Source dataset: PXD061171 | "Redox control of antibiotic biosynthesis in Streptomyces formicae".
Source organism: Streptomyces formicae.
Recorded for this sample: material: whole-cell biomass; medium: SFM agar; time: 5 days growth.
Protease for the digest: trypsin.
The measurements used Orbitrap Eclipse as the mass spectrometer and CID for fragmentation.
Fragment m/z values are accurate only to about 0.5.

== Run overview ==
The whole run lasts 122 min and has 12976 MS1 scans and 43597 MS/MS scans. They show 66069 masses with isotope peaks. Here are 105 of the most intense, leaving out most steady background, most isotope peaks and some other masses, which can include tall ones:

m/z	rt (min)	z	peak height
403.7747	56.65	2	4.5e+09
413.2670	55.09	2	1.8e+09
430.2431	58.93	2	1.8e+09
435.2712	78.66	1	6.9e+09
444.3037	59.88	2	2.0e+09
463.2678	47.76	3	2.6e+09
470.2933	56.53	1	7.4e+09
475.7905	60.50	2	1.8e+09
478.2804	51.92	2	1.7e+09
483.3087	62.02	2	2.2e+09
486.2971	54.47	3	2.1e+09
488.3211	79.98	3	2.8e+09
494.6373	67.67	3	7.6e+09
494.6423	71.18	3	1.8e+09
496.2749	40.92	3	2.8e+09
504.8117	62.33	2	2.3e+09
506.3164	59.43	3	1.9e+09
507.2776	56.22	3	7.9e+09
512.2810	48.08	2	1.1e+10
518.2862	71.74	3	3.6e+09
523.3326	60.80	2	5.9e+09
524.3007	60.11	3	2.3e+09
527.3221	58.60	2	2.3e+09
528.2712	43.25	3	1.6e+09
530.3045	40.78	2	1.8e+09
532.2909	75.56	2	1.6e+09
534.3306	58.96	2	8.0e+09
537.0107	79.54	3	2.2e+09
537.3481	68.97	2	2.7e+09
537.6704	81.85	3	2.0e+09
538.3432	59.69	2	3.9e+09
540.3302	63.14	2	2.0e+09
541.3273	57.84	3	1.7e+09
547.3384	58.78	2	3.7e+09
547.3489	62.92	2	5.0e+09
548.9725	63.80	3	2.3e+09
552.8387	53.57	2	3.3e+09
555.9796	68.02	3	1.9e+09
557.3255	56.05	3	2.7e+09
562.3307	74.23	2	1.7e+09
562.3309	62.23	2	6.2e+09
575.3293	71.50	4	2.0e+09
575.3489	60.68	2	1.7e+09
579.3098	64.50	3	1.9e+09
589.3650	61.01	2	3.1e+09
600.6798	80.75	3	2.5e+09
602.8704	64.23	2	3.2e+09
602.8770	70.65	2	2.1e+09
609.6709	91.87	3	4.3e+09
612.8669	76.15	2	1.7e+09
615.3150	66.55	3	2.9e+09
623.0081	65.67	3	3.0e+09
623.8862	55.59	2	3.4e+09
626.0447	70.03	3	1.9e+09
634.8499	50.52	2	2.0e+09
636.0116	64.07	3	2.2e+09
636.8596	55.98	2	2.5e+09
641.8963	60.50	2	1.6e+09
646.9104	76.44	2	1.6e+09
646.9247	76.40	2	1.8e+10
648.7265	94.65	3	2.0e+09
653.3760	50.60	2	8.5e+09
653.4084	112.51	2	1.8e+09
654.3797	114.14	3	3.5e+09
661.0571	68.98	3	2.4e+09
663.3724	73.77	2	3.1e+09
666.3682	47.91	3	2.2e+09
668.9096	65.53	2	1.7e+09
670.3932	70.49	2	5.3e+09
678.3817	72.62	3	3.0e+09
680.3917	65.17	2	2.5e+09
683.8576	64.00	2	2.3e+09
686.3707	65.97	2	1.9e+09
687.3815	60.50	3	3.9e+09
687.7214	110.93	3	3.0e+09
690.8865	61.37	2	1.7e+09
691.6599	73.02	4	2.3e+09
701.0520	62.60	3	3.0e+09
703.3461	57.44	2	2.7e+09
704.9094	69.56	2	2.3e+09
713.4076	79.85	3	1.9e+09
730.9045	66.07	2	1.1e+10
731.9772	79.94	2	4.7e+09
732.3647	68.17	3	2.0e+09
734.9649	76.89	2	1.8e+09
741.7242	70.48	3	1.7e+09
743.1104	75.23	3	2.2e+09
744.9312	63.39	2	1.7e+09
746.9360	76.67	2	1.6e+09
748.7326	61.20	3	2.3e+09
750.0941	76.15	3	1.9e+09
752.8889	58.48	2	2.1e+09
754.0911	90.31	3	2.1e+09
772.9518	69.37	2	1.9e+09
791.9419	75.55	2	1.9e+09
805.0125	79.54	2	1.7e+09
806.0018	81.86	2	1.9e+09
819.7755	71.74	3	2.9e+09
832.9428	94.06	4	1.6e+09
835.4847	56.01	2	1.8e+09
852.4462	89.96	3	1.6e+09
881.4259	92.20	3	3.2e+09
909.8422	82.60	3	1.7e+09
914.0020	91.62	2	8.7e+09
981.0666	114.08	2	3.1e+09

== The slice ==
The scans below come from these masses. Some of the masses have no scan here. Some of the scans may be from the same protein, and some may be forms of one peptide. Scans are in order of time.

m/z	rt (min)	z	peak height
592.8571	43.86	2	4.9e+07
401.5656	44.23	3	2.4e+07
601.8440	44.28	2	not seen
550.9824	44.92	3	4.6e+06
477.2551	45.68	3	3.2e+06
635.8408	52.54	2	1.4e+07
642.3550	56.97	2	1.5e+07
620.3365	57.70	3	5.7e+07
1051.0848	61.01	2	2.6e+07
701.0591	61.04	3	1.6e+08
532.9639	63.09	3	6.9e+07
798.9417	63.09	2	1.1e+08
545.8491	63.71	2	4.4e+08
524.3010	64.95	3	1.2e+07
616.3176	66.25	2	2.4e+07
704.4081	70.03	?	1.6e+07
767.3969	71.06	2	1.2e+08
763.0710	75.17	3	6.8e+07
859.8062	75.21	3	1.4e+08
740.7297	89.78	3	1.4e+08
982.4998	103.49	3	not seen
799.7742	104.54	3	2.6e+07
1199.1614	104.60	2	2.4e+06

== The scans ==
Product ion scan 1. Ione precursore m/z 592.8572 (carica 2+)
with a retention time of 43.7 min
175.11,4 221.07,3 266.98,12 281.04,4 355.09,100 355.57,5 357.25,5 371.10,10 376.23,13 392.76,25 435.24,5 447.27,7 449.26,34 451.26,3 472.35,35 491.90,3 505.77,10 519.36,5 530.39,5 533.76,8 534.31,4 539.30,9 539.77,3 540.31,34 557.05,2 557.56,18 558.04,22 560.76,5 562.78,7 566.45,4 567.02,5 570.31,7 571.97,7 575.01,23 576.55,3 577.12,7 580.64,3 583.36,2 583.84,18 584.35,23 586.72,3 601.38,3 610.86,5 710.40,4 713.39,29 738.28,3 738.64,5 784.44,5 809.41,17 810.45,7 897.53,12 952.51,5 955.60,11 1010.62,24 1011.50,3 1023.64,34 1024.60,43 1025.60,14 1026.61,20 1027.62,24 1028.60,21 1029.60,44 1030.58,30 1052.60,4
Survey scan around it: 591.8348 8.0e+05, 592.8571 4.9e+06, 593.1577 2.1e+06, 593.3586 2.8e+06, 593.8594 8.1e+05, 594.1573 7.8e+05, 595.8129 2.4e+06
Match: [TMTpro]-AAHEALIR
Assignment confidence: near certain
Explained peaks:
175.11: y1
376.23: b1
392.76: b5^2
447.27: b2
449.26: b6^2
472.35: y4
505.77: b7^2
566.45: b3-H2O
583.36: y5-H2O
583.84: precursor-H2O^2
584.35: b3
601.38: y5
713.39: b4
784.44: b5
809.41: y7
810.45: y7 iso1
897.53: b6
1010.62: b7
1011.50: b7 iso1

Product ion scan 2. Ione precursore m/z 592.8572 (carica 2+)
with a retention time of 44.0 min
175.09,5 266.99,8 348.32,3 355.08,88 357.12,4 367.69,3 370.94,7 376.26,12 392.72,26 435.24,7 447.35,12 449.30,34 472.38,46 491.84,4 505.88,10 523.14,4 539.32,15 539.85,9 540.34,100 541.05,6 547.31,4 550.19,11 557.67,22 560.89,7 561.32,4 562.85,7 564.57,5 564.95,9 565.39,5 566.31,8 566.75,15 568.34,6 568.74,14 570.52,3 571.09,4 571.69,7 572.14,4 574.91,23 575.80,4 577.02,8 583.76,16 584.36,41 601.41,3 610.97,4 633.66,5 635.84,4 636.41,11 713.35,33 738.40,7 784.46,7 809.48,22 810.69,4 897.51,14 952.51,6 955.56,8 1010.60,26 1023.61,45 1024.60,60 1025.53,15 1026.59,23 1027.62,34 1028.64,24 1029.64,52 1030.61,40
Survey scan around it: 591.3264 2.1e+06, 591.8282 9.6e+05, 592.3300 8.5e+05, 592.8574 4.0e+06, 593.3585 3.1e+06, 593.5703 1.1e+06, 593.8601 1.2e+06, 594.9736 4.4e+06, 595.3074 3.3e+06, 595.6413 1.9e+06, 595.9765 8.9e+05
Same precursor as scan 1 and at about the same time. Shared peaks include scan 1's b6, b6^2, b7, b7^2, y1, y4, y5 and y7.
Match: [TMTpro]-AAHEALIR
Assignment confidence: near certain
Explained peaks:
175.09: y1
348.32: a1
376.26: b1
392.72: b5^2
447.35: b2
449.30: b6^2
472.38: y4
505.88: b7^2
566.31: b3-H2O
583.76: precursor-H2O^2
601.41: y5
713.35: b4
738.40: y6
784.46: b5
809.48: y7
897.51: b6
1010.60: b7

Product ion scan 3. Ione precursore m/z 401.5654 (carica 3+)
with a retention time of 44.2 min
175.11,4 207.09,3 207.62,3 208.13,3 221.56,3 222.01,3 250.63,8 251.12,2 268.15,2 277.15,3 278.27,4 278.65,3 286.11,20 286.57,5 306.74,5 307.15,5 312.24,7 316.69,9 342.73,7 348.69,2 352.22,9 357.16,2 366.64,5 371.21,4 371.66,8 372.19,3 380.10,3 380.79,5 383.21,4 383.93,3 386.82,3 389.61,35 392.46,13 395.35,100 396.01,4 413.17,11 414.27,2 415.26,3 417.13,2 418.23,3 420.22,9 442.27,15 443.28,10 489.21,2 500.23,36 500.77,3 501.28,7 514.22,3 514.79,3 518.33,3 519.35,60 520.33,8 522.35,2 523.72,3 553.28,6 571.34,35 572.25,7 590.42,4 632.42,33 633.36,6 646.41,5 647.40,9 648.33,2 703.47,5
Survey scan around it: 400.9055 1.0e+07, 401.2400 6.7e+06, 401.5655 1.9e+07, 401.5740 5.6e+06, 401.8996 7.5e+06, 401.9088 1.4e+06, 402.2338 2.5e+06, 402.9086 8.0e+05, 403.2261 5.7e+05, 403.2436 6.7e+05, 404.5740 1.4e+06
Match: [TMTpro]-DVLASTHR
Assignment confidence: near certain
Explained peaks:
175.11: y1
250.63: y4^2
286.11: y5^2
312.24: y2
316.69: b3^2
352.22: b4^2
392.46: y7^2
413.17: y3
414.27: y3 iso1
420.22: b1
500.23: y4
519.35: b2
520.33: b2 iso1
571.34: y5
572.25: y5 iso1
632.42: b3
633.36: b3 iso1
703.47: b4

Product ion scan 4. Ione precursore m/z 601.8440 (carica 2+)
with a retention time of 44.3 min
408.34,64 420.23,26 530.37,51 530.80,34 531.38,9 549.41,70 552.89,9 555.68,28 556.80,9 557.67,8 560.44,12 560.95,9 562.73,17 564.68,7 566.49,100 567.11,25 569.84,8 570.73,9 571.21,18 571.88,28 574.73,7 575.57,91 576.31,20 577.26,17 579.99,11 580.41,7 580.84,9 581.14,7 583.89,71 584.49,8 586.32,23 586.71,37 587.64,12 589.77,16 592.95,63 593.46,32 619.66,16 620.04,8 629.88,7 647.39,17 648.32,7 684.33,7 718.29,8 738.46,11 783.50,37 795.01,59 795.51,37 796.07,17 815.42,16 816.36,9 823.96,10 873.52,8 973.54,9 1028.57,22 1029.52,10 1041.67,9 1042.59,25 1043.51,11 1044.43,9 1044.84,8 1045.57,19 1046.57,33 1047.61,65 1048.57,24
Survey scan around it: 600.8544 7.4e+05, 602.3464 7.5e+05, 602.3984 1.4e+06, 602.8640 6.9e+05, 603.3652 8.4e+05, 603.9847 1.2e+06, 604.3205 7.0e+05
Match: [TMTpro]-DVLASTHR
Assignment confidence: very likely
Explained peaks:
420.23: b1
571.21: y5
592.95: precursor-H2O^2
684.33: y6
783.50: y7
873.52: b6-H2O
1028.57: b7
1029.52: b7 iso1

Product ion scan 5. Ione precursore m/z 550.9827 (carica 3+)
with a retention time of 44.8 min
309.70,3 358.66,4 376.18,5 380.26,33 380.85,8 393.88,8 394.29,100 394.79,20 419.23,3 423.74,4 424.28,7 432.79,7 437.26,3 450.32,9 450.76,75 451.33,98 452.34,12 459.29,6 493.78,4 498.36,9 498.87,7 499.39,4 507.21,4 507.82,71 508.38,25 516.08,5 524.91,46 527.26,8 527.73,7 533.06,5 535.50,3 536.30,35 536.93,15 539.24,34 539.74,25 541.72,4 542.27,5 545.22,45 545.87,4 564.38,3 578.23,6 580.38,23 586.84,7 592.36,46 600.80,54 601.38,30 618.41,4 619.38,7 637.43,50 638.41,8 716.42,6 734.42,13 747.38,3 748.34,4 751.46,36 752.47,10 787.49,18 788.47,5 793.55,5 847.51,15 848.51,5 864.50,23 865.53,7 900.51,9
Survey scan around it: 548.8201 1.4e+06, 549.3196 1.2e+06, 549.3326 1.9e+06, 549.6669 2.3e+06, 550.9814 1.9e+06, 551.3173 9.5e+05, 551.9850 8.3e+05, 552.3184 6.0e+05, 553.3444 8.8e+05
Match: [TMTpro]-ADQGLQPGQ[Deamidated]K[TMTpro]
Assignment confidence: near certain
Explained peaks:
376.18: b1
450.32: b6-H2O^2
451.33: y1
452.34: y1 iso1
507.82: b7^2
536.30: b8^2
545.22: precursor-H2O^3
580.38: y2
600.80: b9^2
637.43: y3
734.42: y4
900.51: b6-NH3

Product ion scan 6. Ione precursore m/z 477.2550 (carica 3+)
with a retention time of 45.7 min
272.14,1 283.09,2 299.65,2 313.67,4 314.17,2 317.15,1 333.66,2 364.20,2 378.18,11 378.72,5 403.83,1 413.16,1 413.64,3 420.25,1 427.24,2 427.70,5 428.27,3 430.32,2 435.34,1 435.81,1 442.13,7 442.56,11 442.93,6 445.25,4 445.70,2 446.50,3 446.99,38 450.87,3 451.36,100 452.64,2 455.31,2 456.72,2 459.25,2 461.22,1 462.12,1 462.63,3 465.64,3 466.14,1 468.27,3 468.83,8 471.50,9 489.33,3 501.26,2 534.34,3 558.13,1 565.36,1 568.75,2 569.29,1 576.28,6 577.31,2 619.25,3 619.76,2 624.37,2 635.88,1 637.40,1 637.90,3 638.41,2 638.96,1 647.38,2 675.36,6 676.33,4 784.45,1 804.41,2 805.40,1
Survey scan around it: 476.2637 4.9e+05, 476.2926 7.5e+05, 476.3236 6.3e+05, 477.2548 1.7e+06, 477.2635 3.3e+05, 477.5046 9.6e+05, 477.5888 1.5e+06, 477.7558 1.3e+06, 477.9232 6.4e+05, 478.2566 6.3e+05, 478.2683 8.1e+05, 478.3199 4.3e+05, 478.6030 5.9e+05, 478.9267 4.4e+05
Match: [TMTpro]-SPHEVSGAWR
Assignment confidence: very likely
Explained peaks:
378.18: b4^2
427.70: b5^2
576.28: y5
577.31: y5 iso1
675.36: y6

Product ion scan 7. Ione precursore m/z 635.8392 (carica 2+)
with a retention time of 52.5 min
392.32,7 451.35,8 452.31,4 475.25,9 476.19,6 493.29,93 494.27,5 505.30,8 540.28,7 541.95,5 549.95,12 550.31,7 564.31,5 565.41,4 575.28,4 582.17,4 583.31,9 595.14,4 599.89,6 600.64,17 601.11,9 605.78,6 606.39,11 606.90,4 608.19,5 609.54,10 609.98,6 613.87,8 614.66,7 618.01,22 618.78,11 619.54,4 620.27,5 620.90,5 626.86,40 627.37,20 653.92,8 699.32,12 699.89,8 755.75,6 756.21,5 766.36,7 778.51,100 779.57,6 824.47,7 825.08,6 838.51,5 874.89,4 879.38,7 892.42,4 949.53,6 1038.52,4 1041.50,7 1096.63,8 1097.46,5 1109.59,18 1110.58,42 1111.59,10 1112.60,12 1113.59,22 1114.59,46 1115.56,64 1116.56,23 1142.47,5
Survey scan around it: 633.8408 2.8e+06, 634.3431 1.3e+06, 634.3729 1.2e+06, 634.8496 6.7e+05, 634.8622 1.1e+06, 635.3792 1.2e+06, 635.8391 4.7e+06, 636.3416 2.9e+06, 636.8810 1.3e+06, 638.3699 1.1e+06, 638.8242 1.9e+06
Match: [TMTpro]-SITGDNGFR
Assignment confidence: near certain
Explained peaks:
392.32: b1
493.29: y4
494.27: y4 iso1
505.30: b2
606.39: b3
608.19: y5
626.86: precursor-H2O^2
766.36: y7
778.51: b5
779.57: b5 iso1
879.38: y8
892.42: b6
949.53: b7
1096.63: b8
1097.46: b8 iso1

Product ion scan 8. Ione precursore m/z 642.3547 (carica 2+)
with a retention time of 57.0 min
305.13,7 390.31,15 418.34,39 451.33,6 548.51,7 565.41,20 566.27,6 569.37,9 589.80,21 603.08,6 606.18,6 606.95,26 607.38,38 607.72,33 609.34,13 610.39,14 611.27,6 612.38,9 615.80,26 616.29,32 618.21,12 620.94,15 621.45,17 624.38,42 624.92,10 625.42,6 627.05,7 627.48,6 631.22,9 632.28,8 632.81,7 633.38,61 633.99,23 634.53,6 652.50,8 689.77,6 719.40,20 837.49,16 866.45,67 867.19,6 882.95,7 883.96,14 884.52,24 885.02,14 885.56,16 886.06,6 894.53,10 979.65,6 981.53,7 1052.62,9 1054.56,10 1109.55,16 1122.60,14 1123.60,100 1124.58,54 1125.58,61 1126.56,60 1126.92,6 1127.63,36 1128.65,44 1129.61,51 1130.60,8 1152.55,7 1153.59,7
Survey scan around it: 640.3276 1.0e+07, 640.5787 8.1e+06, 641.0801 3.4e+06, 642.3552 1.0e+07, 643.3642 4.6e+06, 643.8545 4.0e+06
Match: [TMTpro]-LFGGASGSAGR
Assignment confidence: near certain
Explained peaks:
390.31: a1 or y4
418.34: b1
565.41: b2
566.27: b2 iso1
633.38: precursor-H2O^2
719.40: y9
837.49: b6
866.45: y10
894.53: b7
981.53: b8
1052.62: b9
1109.55: b10

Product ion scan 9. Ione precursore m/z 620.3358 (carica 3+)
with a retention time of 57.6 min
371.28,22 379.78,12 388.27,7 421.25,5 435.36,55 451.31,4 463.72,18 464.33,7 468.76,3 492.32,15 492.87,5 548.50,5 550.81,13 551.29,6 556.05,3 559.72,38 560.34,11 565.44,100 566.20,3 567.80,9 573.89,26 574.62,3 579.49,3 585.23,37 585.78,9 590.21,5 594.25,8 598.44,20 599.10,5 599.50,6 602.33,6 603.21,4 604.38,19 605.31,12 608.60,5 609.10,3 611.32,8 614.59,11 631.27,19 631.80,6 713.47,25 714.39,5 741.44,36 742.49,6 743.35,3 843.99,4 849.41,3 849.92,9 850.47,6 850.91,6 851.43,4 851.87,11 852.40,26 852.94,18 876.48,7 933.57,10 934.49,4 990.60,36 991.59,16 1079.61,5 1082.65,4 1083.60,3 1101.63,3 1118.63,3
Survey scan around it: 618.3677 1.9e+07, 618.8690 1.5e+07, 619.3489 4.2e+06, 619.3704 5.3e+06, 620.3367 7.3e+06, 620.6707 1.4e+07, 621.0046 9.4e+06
Match: [TMTpro]-VAEHQGGYDK[TMTpro]F
Assignment confidence: near certain
Explained peaks:
371.28: b4^2
435.36: b5^2
463.72: b6^2
492.32: b7^2
550.81: y7-H2O^2
559.72: y7^2
573.89: b8^2
598.44: y2
604.38: b3
614.59: precursor-H2O^3
631.27: b9^2
713.47: y3
714.39: y3 iso1
741.44: b4
742.49: b4 iso1
876.48: y4
933.57: y5
934.49: y5 iso1
990.60: y6
991.59: y6 iso1
1101.63: y7-NH3
1118.63: y7

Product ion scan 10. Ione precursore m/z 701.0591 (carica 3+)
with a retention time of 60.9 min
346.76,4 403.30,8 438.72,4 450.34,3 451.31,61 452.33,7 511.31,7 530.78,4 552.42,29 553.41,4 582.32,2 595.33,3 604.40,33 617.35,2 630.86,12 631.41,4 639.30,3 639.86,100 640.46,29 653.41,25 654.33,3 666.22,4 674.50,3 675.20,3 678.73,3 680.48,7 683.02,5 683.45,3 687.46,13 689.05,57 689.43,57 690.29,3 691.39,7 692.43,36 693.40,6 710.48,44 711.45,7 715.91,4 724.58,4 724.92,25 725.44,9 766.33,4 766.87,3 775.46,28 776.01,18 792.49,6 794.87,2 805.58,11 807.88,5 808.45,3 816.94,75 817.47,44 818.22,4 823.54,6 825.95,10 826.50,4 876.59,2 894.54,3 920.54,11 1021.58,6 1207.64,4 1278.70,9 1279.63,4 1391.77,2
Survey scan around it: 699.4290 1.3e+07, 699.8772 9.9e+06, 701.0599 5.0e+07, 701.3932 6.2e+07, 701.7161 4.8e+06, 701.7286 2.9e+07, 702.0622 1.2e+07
Match: [TMTpro]-ADLSTGATGEAIGTTK[TMTpro]
Assignment confidence: near certain
Explained peaks:
451.31: y1
452.33: y1 iso1
511.31: b8^2
530.78: b9-H2O^2
552.42: y2
553.41: y2 iso1
595.33: b10-H2O^2
604.40: b3 or b10^2
630.86: b11-H2O^2
639.86: b11^2
653.41: y3
654.33: y3 iso1
687.46: b12-H2O^2
691.39: b4
692.43: y4-H2O
710.48: y4
711.45: y4 iso1
715.91: b13-H2O^2
724.92: b13^2
775.46: b14^2
792.49: b5
805.58: y5-H2O
816.94: b15-H2O^2
823.54: y5
825.95: b15^2
876.59: y6-H2O
894.54: y6
920.54: b7
1021.58: b8
1207.64: b10
1278.70: b11
1279.63: b11 iso1
1391.77: b12

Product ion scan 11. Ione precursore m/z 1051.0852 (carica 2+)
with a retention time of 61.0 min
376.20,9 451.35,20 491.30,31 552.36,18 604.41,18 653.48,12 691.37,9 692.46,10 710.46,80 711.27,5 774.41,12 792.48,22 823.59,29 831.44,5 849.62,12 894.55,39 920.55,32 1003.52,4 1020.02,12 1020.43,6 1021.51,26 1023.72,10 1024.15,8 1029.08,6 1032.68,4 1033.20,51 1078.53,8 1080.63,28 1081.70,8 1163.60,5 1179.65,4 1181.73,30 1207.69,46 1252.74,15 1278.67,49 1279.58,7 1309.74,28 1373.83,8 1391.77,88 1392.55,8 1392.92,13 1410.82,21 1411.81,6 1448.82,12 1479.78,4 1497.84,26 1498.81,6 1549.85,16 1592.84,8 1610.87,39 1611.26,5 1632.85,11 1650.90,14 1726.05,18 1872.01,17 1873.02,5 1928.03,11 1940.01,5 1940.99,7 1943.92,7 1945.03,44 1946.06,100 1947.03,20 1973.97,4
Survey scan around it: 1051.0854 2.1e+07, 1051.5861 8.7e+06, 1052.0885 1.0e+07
Same neutral mass as scan 10, at another charge and at about the same time. The peaks in common include that scan's b11, b12, y1, y2, y3, y4, y5 and y6.
Match: [TMTpro]-ADLSTGATGEAIGTTK[TMTpro]
Assignment confidence: near certain
Explained peaks:
376.20: b1
451.35: y1
491.30: b2
552.36: y2
604.41: b3
653.48: y3
691.37: b4
692.46: y4-H2O
710.46: y4
711.27: y4 iso1
774.41: b5-H2O
792.48: b5
823.59: y5
831.44: b6-H2O
849.62: b6
894.55: y6
920.55: b7
1003.52: b8-H2O
1021.51: b8
1023.72: y7
1078.53: b9
1080.63: y8
1081.70: y8 iso1
1163.60: y9-H2O
1179.65: a10
1181.73: y9
1207.69: b10
1252.74: y10
1278.67: b11
1279.58: b11 iso1
1309.74: y11
1373.83: b12-H2O
1391.77: b12
1410.82: y12
1411.81: y12 iso1
1448.82: b13
1479.78: y13-H2O
1497.84: y13
1498.81: y13 iso1
1549.85: b14
1592.84: y14-H2O
1610.87: y14
1632.85: b15-H2O
1650.90: b15
1726.05: y15

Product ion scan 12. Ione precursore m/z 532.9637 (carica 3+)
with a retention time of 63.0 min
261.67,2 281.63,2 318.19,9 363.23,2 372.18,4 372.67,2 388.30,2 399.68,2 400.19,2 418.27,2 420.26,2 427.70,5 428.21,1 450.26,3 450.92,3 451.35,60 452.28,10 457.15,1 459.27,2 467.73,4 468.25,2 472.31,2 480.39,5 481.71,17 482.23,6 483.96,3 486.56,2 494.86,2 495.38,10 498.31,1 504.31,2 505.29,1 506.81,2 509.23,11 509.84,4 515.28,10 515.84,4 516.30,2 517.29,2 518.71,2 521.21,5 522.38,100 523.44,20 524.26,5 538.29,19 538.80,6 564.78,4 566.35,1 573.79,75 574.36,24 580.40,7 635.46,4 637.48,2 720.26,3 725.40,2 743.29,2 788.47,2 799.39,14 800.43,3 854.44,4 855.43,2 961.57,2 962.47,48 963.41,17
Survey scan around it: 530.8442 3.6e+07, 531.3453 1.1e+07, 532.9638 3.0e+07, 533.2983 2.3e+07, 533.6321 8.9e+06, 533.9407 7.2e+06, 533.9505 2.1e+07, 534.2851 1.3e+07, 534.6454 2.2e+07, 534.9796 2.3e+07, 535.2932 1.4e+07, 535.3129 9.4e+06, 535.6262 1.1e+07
Match: [TMTpro]-YTDDYIAK[TMTpro]
Assignment confidence: near certain
Explained peaks:
318.19: y3^2
451.35: y1
452.28: y1 iso1
481.71: b5^2
522.38: y2
523.44: y2 iso1
538.29: b6^2
573.79: b7^2
635.46: y3
799.39: b4
800.43: b4 iso1
962.47: b5
963.41: b5 iso1

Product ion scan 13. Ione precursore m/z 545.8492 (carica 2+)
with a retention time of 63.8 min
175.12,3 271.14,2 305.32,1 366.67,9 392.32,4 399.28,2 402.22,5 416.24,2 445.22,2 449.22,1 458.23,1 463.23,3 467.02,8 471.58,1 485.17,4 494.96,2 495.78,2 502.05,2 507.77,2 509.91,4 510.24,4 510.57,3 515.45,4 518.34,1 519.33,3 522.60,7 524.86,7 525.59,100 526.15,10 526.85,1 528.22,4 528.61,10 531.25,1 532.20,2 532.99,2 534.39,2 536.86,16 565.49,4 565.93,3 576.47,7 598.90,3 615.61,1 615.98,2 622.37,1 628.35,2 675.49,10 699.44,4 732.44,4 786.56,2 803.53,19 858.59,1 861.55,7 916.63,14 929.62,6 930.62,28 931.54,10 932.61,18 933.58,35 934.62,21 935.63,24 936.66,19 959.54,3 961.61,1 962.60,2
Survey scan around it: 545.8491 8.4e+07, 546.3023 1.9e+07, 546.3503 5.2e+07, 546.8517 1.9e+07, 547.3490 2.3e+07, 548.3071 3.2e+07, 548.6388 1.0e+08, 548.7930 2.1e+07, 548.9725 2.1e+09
Match: [TMTpro]-SAIVGALR
Assignment confidence: near certain
Explained peaks:
175.12: y1
392.32: b1
399.28: y4-NH3
463.23: b2
515.45: y5
536.86: precursor-H2O^2
576.47: b3
675.49: b4
699.44: y7
732.44: b5
803.53: b6
916.63: b7

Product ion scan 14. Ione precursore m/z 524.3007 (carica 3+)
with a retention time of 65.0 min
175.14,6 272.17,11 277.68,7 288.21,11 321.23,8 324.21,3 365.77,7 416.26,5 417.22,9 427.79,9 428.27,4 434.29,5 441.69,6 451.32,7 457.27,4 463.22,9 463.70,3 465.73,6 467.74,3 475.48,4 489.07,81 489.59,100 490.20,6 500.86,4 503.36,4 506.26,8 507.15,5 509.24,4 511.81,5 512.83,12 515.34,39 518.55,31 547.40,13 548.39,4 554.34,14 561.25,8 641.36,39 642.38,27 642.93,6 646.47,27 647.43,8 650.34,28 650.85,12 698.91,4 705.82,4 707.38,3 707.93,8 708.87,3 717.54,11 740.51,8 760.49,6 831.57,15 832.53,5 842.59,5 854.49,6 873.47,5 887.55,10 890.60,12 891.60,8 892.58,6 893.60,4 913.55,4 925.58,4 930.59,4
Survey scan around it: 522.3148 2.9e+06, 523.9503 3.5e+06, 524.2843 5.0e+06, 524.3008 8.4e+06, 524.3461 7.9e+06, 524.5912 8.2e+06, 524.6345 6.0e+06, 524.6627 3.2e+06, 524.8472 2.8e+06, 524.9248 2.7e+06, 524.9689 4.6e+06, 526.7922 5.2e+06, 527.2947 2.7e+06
Match: [TMTpro]-ELVANVSHELR
Assignment confidence: near certain
Explained peaks:
175.14: y1
277.68: y4^2
288.21: y2
321.23: y5^2
416.26: b5^2
417.22: y3
427.79: y7^2
434.29: b1
463.22: y8^2
512.83: y9^2
518.55: precursor-H2O^3
547.40: b2
548.39: b2 iso1
554.34: y4
641.36: y5
646.47: b3
647.43: b3 iso1
698.91: b10^2
717.54: b4
740.51: y6
831.57: b5
832.53: b5 iso1
854.49: y7
913.55: b6-NH3
925.58: y8
930.59: b6

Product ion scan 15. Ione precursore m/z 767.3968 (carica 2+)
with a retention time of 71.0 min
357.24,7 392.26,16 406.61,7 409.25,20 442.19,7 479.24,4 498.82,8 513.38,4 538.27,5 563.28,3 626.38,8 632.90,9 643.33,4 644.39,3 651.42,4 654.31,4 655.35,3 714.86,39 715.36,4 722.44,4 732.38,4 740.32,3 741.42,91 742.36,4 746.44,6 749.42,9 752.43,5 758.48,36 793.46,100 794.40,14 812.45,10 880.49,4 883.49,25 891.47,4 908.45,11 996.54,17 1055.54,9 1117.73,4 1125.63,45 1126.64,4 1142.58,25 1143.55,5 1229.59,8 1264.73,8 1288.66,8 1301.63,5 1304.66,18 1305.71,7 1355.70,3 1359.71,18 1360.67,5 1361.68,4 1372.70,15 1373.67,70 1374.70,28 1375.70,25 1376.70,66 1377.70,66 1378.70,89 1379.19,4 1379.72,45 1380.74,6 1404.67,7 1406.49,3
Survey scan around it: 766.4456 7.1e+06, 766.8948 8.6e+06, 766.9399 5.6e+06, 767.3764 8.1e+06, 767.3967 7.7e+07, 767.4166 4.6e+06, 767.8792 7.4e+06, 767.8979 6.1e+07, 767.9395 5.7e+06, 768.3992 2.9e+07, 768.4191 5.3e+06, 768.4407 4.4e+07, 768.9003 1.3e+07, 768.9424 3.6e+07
Match: [TMTpro]-SSFDAALEYAR
Assignment confidence: near certain
Explained peaks:
392.26: b1
409.25: y3
479.24: b2
538.27: y4
626.38: b3
651.42: y5
722.44: y6
741.42: b4
742.36: b4 iso1
758.48: precursor-H2O^2
793.46: y7
812.45: b5
883.49: b6
891.47: y8-NH3
908.45: y8
996.54: b7
1055.54: y9
1125.63: b8
1126.64: b8 iso1
1142.58: y10
1143.55: y10 iso1
1288.66: b9
1359.71: b10
1360.67: b10 iso1

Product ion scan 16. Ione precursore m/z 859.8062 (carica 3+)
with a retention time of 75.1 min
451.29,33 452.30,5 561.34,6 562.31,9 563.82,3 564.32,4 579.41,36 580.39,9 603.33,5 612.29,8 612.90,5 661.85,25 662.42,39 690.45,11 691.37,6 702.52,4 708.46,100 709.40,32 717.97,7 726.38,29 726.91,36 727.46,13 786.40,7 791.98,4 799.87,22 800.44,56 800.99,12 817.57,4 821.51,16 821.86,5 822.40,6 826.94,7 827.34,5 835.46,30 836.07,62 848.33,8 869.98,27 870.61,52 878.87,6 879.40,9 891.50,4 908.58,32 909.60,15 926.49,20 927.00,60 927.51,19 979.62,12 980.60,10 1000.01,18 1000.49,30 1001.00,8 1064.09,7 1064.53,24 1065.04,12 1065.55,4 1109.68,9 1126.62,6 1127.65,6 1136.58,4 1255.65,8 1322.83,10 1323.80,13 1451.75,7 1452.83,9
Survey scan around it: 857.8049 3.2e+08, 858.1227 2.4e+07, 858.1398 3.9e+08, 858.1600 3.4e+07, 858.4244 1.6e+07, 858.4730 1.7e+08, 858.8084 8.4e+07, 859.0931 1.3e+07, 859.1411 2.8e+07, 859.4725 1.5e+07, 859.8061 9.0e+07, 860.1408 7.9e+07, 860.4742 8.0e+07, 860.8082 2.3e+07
Match: none found

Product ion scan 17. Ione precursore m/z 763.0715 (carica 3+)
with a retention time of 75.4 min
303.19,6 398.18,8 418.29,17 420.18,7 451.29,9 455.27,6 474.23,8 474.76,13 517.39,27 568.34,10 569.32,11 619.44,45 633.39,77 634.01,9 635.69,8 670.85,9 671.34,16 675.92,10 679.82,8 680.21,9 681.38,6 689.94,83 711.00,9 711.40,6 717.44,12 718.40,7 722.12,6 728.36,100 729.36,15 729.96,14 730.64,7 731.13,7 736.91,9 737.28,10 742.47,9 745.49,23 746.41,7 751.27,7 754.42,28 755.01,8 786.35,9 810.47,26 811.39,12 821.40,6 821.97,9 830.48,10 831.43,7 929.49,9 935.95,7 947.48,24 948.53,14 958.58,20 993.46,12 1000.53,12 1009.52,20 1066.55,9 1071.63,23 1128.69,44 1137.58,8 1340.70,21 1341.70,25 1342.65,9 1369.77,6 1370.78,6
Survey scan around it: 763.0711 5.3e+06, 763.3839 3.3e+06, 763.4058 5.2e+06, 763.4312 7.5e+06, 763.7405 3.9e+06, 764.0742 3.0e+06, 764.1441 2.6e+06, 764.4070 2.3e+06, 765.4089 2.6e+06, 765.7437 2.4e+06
Match: [TMTpro]-DYQVHPGSVAVLALDDAGR
Assignment confidence: near certain
Explained peaks:
303.19: y3
418.29: y4
420.18: b1
474.23: b5^2
569.32: y17^3
670.85: y14^2 or b10-H2O^2
680.21: b10^2
711.40: b3
717.44: y7
786.35: b12^2
810.47: b4
811.39: b4 iso1
821.40: b13^2
830.48: y8
831.43: y8 iso1
929.49: y9
947.48: b5
948.53: b5 iso1
993.46: b16^2
1000.53: y10
1340.70: y14
1341.70: b10-NH3
1342.65: b10-NH3 iso1

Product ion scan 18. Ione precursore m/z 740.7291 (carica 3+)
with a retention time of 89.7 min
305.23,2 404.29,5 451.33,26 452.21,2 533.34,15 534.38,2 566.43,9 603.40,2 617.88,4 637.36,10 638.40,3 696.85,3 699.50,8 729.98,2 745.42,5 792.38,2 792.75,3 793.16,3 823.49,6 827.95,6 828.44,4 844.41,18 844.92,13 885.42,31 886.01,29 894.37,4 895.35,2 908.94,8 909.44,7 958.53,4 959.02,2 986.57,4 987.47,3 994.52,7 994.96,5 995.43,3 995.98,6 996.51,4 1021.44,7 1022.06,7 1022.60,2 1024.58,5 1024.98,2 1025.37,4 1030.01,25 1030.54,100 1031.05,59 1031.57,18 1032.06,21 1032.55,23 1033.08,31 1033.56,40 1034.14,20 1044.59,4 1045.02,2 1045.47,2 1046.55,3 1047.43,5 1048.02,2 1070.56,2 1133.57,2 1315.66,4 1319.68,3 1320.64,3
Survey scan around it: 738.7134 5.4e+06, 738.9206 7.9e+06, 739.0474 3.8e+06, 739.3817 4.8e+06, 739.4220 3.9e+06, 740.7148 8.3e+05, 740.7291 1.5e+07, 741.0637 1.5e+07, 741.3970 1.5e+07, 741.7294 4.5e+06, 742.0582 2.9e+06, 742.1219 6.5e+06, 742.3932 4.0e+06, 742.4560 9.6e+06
Match: [TMTpro]-VEPDRWFYWADK[TMTpro]
Assignment confidence: near certain
Explained peaks:
404.29: b1
451.33: y1
452.21: y1 iso1
533.34: b2
534.38: b2 iso1
566.43: y2
617.88: b7^2
637.36: y3
638.40: y3 iso1
699.50: b8^2
745.42: b4
792.38: b9^2
823.49: y4
827.95: b10^2
844.41: y10^2
885.42: b11^2
908.94: y11^2
986.57: y5
987.47: y5 iso1
1070.56: b6-NH3
1133.57: y6
1319.68: y7

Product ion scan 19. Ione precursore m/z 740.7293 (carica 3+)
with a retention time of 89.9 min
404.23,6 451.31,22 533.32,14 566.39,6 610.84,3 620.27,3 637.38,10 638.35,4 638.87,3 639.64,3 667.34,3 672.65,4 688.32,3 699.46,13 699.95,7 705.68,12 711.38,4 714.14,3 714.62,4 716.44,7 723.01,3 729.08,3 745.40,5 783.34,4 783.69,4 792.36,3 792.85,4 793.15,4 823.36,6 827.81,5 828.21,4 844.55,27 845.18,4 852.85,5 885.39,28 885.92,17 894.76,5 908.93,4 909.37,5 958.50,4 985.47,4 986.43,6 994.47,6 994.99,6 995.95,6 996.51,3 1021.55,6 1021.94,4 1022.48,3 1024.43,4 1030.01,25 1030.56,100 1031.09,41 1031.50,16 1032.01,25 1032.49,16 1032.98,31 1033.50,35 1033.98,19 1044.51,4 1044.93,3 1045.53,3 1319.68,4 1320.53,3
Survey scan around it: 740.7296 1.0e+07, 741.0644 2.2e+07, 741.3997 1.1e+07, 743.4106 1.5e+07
Same precursor as scan 18 and at about the same time. Shared peaks include scan 18's y1, y2, y3, y4, y5, y7, y10^2 and y11^2.
Match: [TMTpro]-VEPDRWFYWADK[TMTpro]
Assignment confidence: near certain
Explained peaks:
404.23: b1
451.31: y1
533.32: b2
566.39: y2
637.38: y3
638.35: y3 iso1
699.46: b8^2
745.40: b4
792.36: b9^2
823.36: y4
844.55: y10^2
885.39: b11^2
908.93: y11^2
986.43: y5
1319.68: y7
1320.53: y7 iso1

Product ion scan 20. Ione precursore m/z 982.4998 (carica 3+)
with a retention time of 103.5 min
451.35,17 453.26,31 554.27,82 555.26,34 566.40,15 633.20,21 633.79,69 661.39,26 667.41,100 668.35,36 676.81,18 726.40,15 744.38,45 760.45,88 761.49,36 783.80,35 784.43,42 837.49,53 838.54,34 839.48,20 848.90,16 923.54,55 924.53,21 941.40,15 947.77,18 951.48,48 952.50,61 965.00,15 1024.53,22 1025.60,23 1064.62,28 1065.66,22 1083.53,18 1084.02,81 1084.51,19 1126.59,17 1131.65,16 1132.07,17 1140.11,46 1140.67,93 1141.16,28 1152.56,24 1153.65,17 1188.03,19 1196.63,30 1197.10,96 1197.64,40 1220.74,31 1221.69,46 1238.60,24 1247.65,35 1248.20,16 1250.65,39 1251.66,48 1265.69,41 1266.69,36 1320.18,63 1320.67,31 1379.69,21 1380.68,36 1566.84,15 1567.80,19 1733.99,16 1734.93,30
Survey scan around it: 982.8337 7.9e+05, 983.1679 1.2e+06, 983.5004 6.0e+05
Match: [TMTpro]-GGNGAVYTQISDVEGELNGLLTYDR
Assignment confidence: near certain
Explained peaks:
453.26: y3
554.27: y4
555.26: y4 iso1
661.39: b5
667.41: y5
668.35: y5 iso1
760.45: b6
761.49: b6 iso1
783.80: b13^2
837.49: y7
838.54: y7 iso1
848.90: b14^2
923.54: b7
924.53: b7 iso1
941.40: b16^2
951.48: y8
1024.53: b8
1064.62: y9
1065.66: y9 iso1
1084.02: b19^2
1084.51: y19-H2O^2
1140.11: b20^2
1152.56: b9
1153.65: b9 iso1
1197.10: b21^2
1250.65: y11
1265.69: b10
1266.69: b10 iso1
1379.69: y12
1566.84: b13
1734.93: b15-H2O

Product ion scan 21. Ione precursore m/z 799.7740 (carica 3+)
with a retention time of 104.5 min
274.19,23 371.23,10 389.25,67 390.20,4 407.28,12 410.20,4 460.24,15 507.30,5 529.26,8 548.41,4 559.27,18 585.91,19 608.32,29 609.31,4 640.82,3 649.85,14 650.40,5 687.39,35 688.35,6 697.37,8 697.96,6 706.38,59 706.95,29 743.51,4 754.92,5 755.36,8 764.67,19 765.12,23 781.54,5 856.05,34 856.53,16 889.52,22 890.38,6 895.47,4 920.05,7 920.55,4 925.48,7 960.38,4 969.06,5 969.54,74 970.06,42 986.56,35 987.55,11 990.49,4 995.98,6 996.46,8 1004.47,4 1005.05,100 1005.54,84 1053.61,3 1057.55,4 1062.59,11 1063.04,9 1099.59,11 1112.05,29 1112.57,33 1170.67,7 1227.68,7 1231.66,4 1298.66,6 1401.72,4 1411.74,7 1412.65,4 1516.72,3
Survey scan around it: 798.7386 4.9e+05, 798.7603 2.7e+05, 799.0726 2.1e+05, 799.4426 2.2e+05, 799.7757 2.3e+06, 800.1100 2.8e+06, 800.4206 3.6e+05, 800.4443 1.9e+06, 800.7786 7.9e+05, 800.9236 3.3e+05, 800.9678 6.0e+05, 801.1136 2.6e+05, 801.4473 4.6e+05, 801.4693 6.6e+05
Match: [TMTpro]-SDTPPSPALQLWLQVADVR
Assignment confidence: near certain
Explained peaks:
274.19: y2
371.23: y3-H2O
389.25: y3
390.20: y3 iso1
460.24: y4
507.30: b2
529.26: b8^2
559.27: y5
585.91: b9^2
608.32: b3
609.31: b3 iso1
640.82: b10-H2O^2
649.85: b10^2
687.39: y6
688.35: y6 iso1
706.38: y12^2 or b11^2
755.36: y13^2
856.05: b13^2
889.52: b6
890.38: b6 iso1
895.47: y16^2
920.05: b14^2
969.54: b15^2
986.56: y8 or b7
1005.05: b16^2
1053.61: b17-H2O^2
1057.55: b8
1062.59: b17^2
1099.59: y9
1112.57: b18^2
1170.67: b9
1227.68: y10
1298.66: b10

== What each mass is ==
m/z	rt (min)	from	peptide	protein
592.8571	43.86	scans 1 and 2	[TMTpro]-AAHEALIR	Beta-galactosidase (A0A291QLF4)
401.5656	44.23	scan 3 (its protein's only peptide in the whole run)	[TMTpro]-DVLASTHR	Acetoin dehydrogenase E1 component alpha-subunit (A0A291Q633) (rests on one peptide)
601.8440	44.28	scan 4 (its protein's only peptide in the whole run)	[TMTpro]-DVLASTHR	Acetoin dehydrogenase E1 component alpha-subunit (A0A291Q633) (rests on one peptide)
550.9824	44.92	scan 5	[TMTpro]-ADQGLQPGQ[Deamidated]K[TMTpro]	valS
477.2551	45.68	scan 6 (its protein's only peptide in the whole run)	[TMTpro]-SPHEVSGAWR	ATP-grasp domain-containing protein (A0A291Q0R8) (rests on one peptide)
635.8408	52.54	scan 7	[TMTpro]-SITGDNGFR	Beta-galactosidase (A0A291QLF4)
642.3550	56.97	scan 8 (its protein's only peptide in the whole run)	[TMTpro]-LFGGASGSAGR	Uncharacterized protein (A0A291QKN6) (rests on one peptide)
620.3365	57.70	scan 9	[TMTpro]-VAEHQGGYDK[TMTpro]F	Beta-galactosidase (A0A291QLF4)
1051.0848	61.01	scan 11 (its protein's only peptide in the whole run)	[TMTpro]-ADLSTGATGEAIGTTK[TMTpro]	Putative integrin-like protein (A0A291QC94) (rests on one peptide)
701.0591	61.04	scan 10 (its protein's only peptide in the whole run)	[TMTpro]-ADLSTGATGEAIGTTK[TMTpro]	Putative integrin-like protein (A0A291QC94) (rests on one peptide)
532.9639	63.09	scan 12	[TMTpro]-YTDDYIAK[TMTpro]	Beta-galactosidase (A0A291QLF4)
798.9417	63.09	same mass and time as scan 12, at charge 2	[TMTpro]-YTDDYIAK[TMTpro]	Beta-galactosidase (A0A291QLF4)
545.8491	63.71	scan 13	[TMTpro]-SAIVGALR	valS
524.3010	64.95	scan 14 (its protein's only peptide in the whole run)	[TMTpro]-ELVANVSHELR	histidine kinase (A0ABY3WIW4) (rests on one peptide)
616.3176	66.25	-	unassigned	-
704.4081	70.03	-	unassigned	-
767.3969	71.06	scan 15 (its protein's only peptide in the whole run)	[TMTpro]-SSFDAALEYAR	Glutaryl-CoA dehydrogenase (A0A291Q586) (rests on one peptide)
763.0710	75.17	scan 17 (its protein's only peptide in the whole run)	[TMTpro]-DYQVHPGSVAVLALDDAGR	ADP-ribose pyrophosphatase (A0A291Q5C9) (rests on one peptide)
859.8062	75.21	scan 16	unassigned	-
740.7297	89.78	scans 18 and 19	[TMTpro]-VEPDRWFYWADK[TMTpro]	Beta-galactosidase (A0A291QLF4)
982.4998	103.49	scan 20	[TMTpro]-GGNGAVYTQISDVEGELNGLLTYDR	Beta-galactosidase (A0A291QLF4)
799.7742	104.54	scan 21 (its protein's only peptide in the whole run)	[TMTpro]-SDTPPSPALQLWLQVADVR	Lactoylglutathione lyase-related lyase (A0A291Q3A7) (rests on one peptide)
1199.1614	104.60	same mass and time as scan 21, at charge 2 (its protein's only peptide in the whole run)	[TMTpro]-SDTPPSPALQLWLQVADVR	Lactoylglutathione lyase-related lyase (A0A291Q3A7) (rests on one peptide)

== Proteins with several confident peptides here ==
- Scans 1, 2, 7, 9, 12, 18, 19 and 20: 6 peptides of Beta-galactosidase (KY5_7374, A0A291QLF4). These scans cover residues 112-120, 421-431, 647-658, 801-808, 819-843 and 855-862 of its 875 residues.
- Scans 5 and 13: 2 peptides of Valine--tRNA ligase (valS, A0A291Q8K4). These scans cover residues 329-336 and 744-753 of its 874 residues.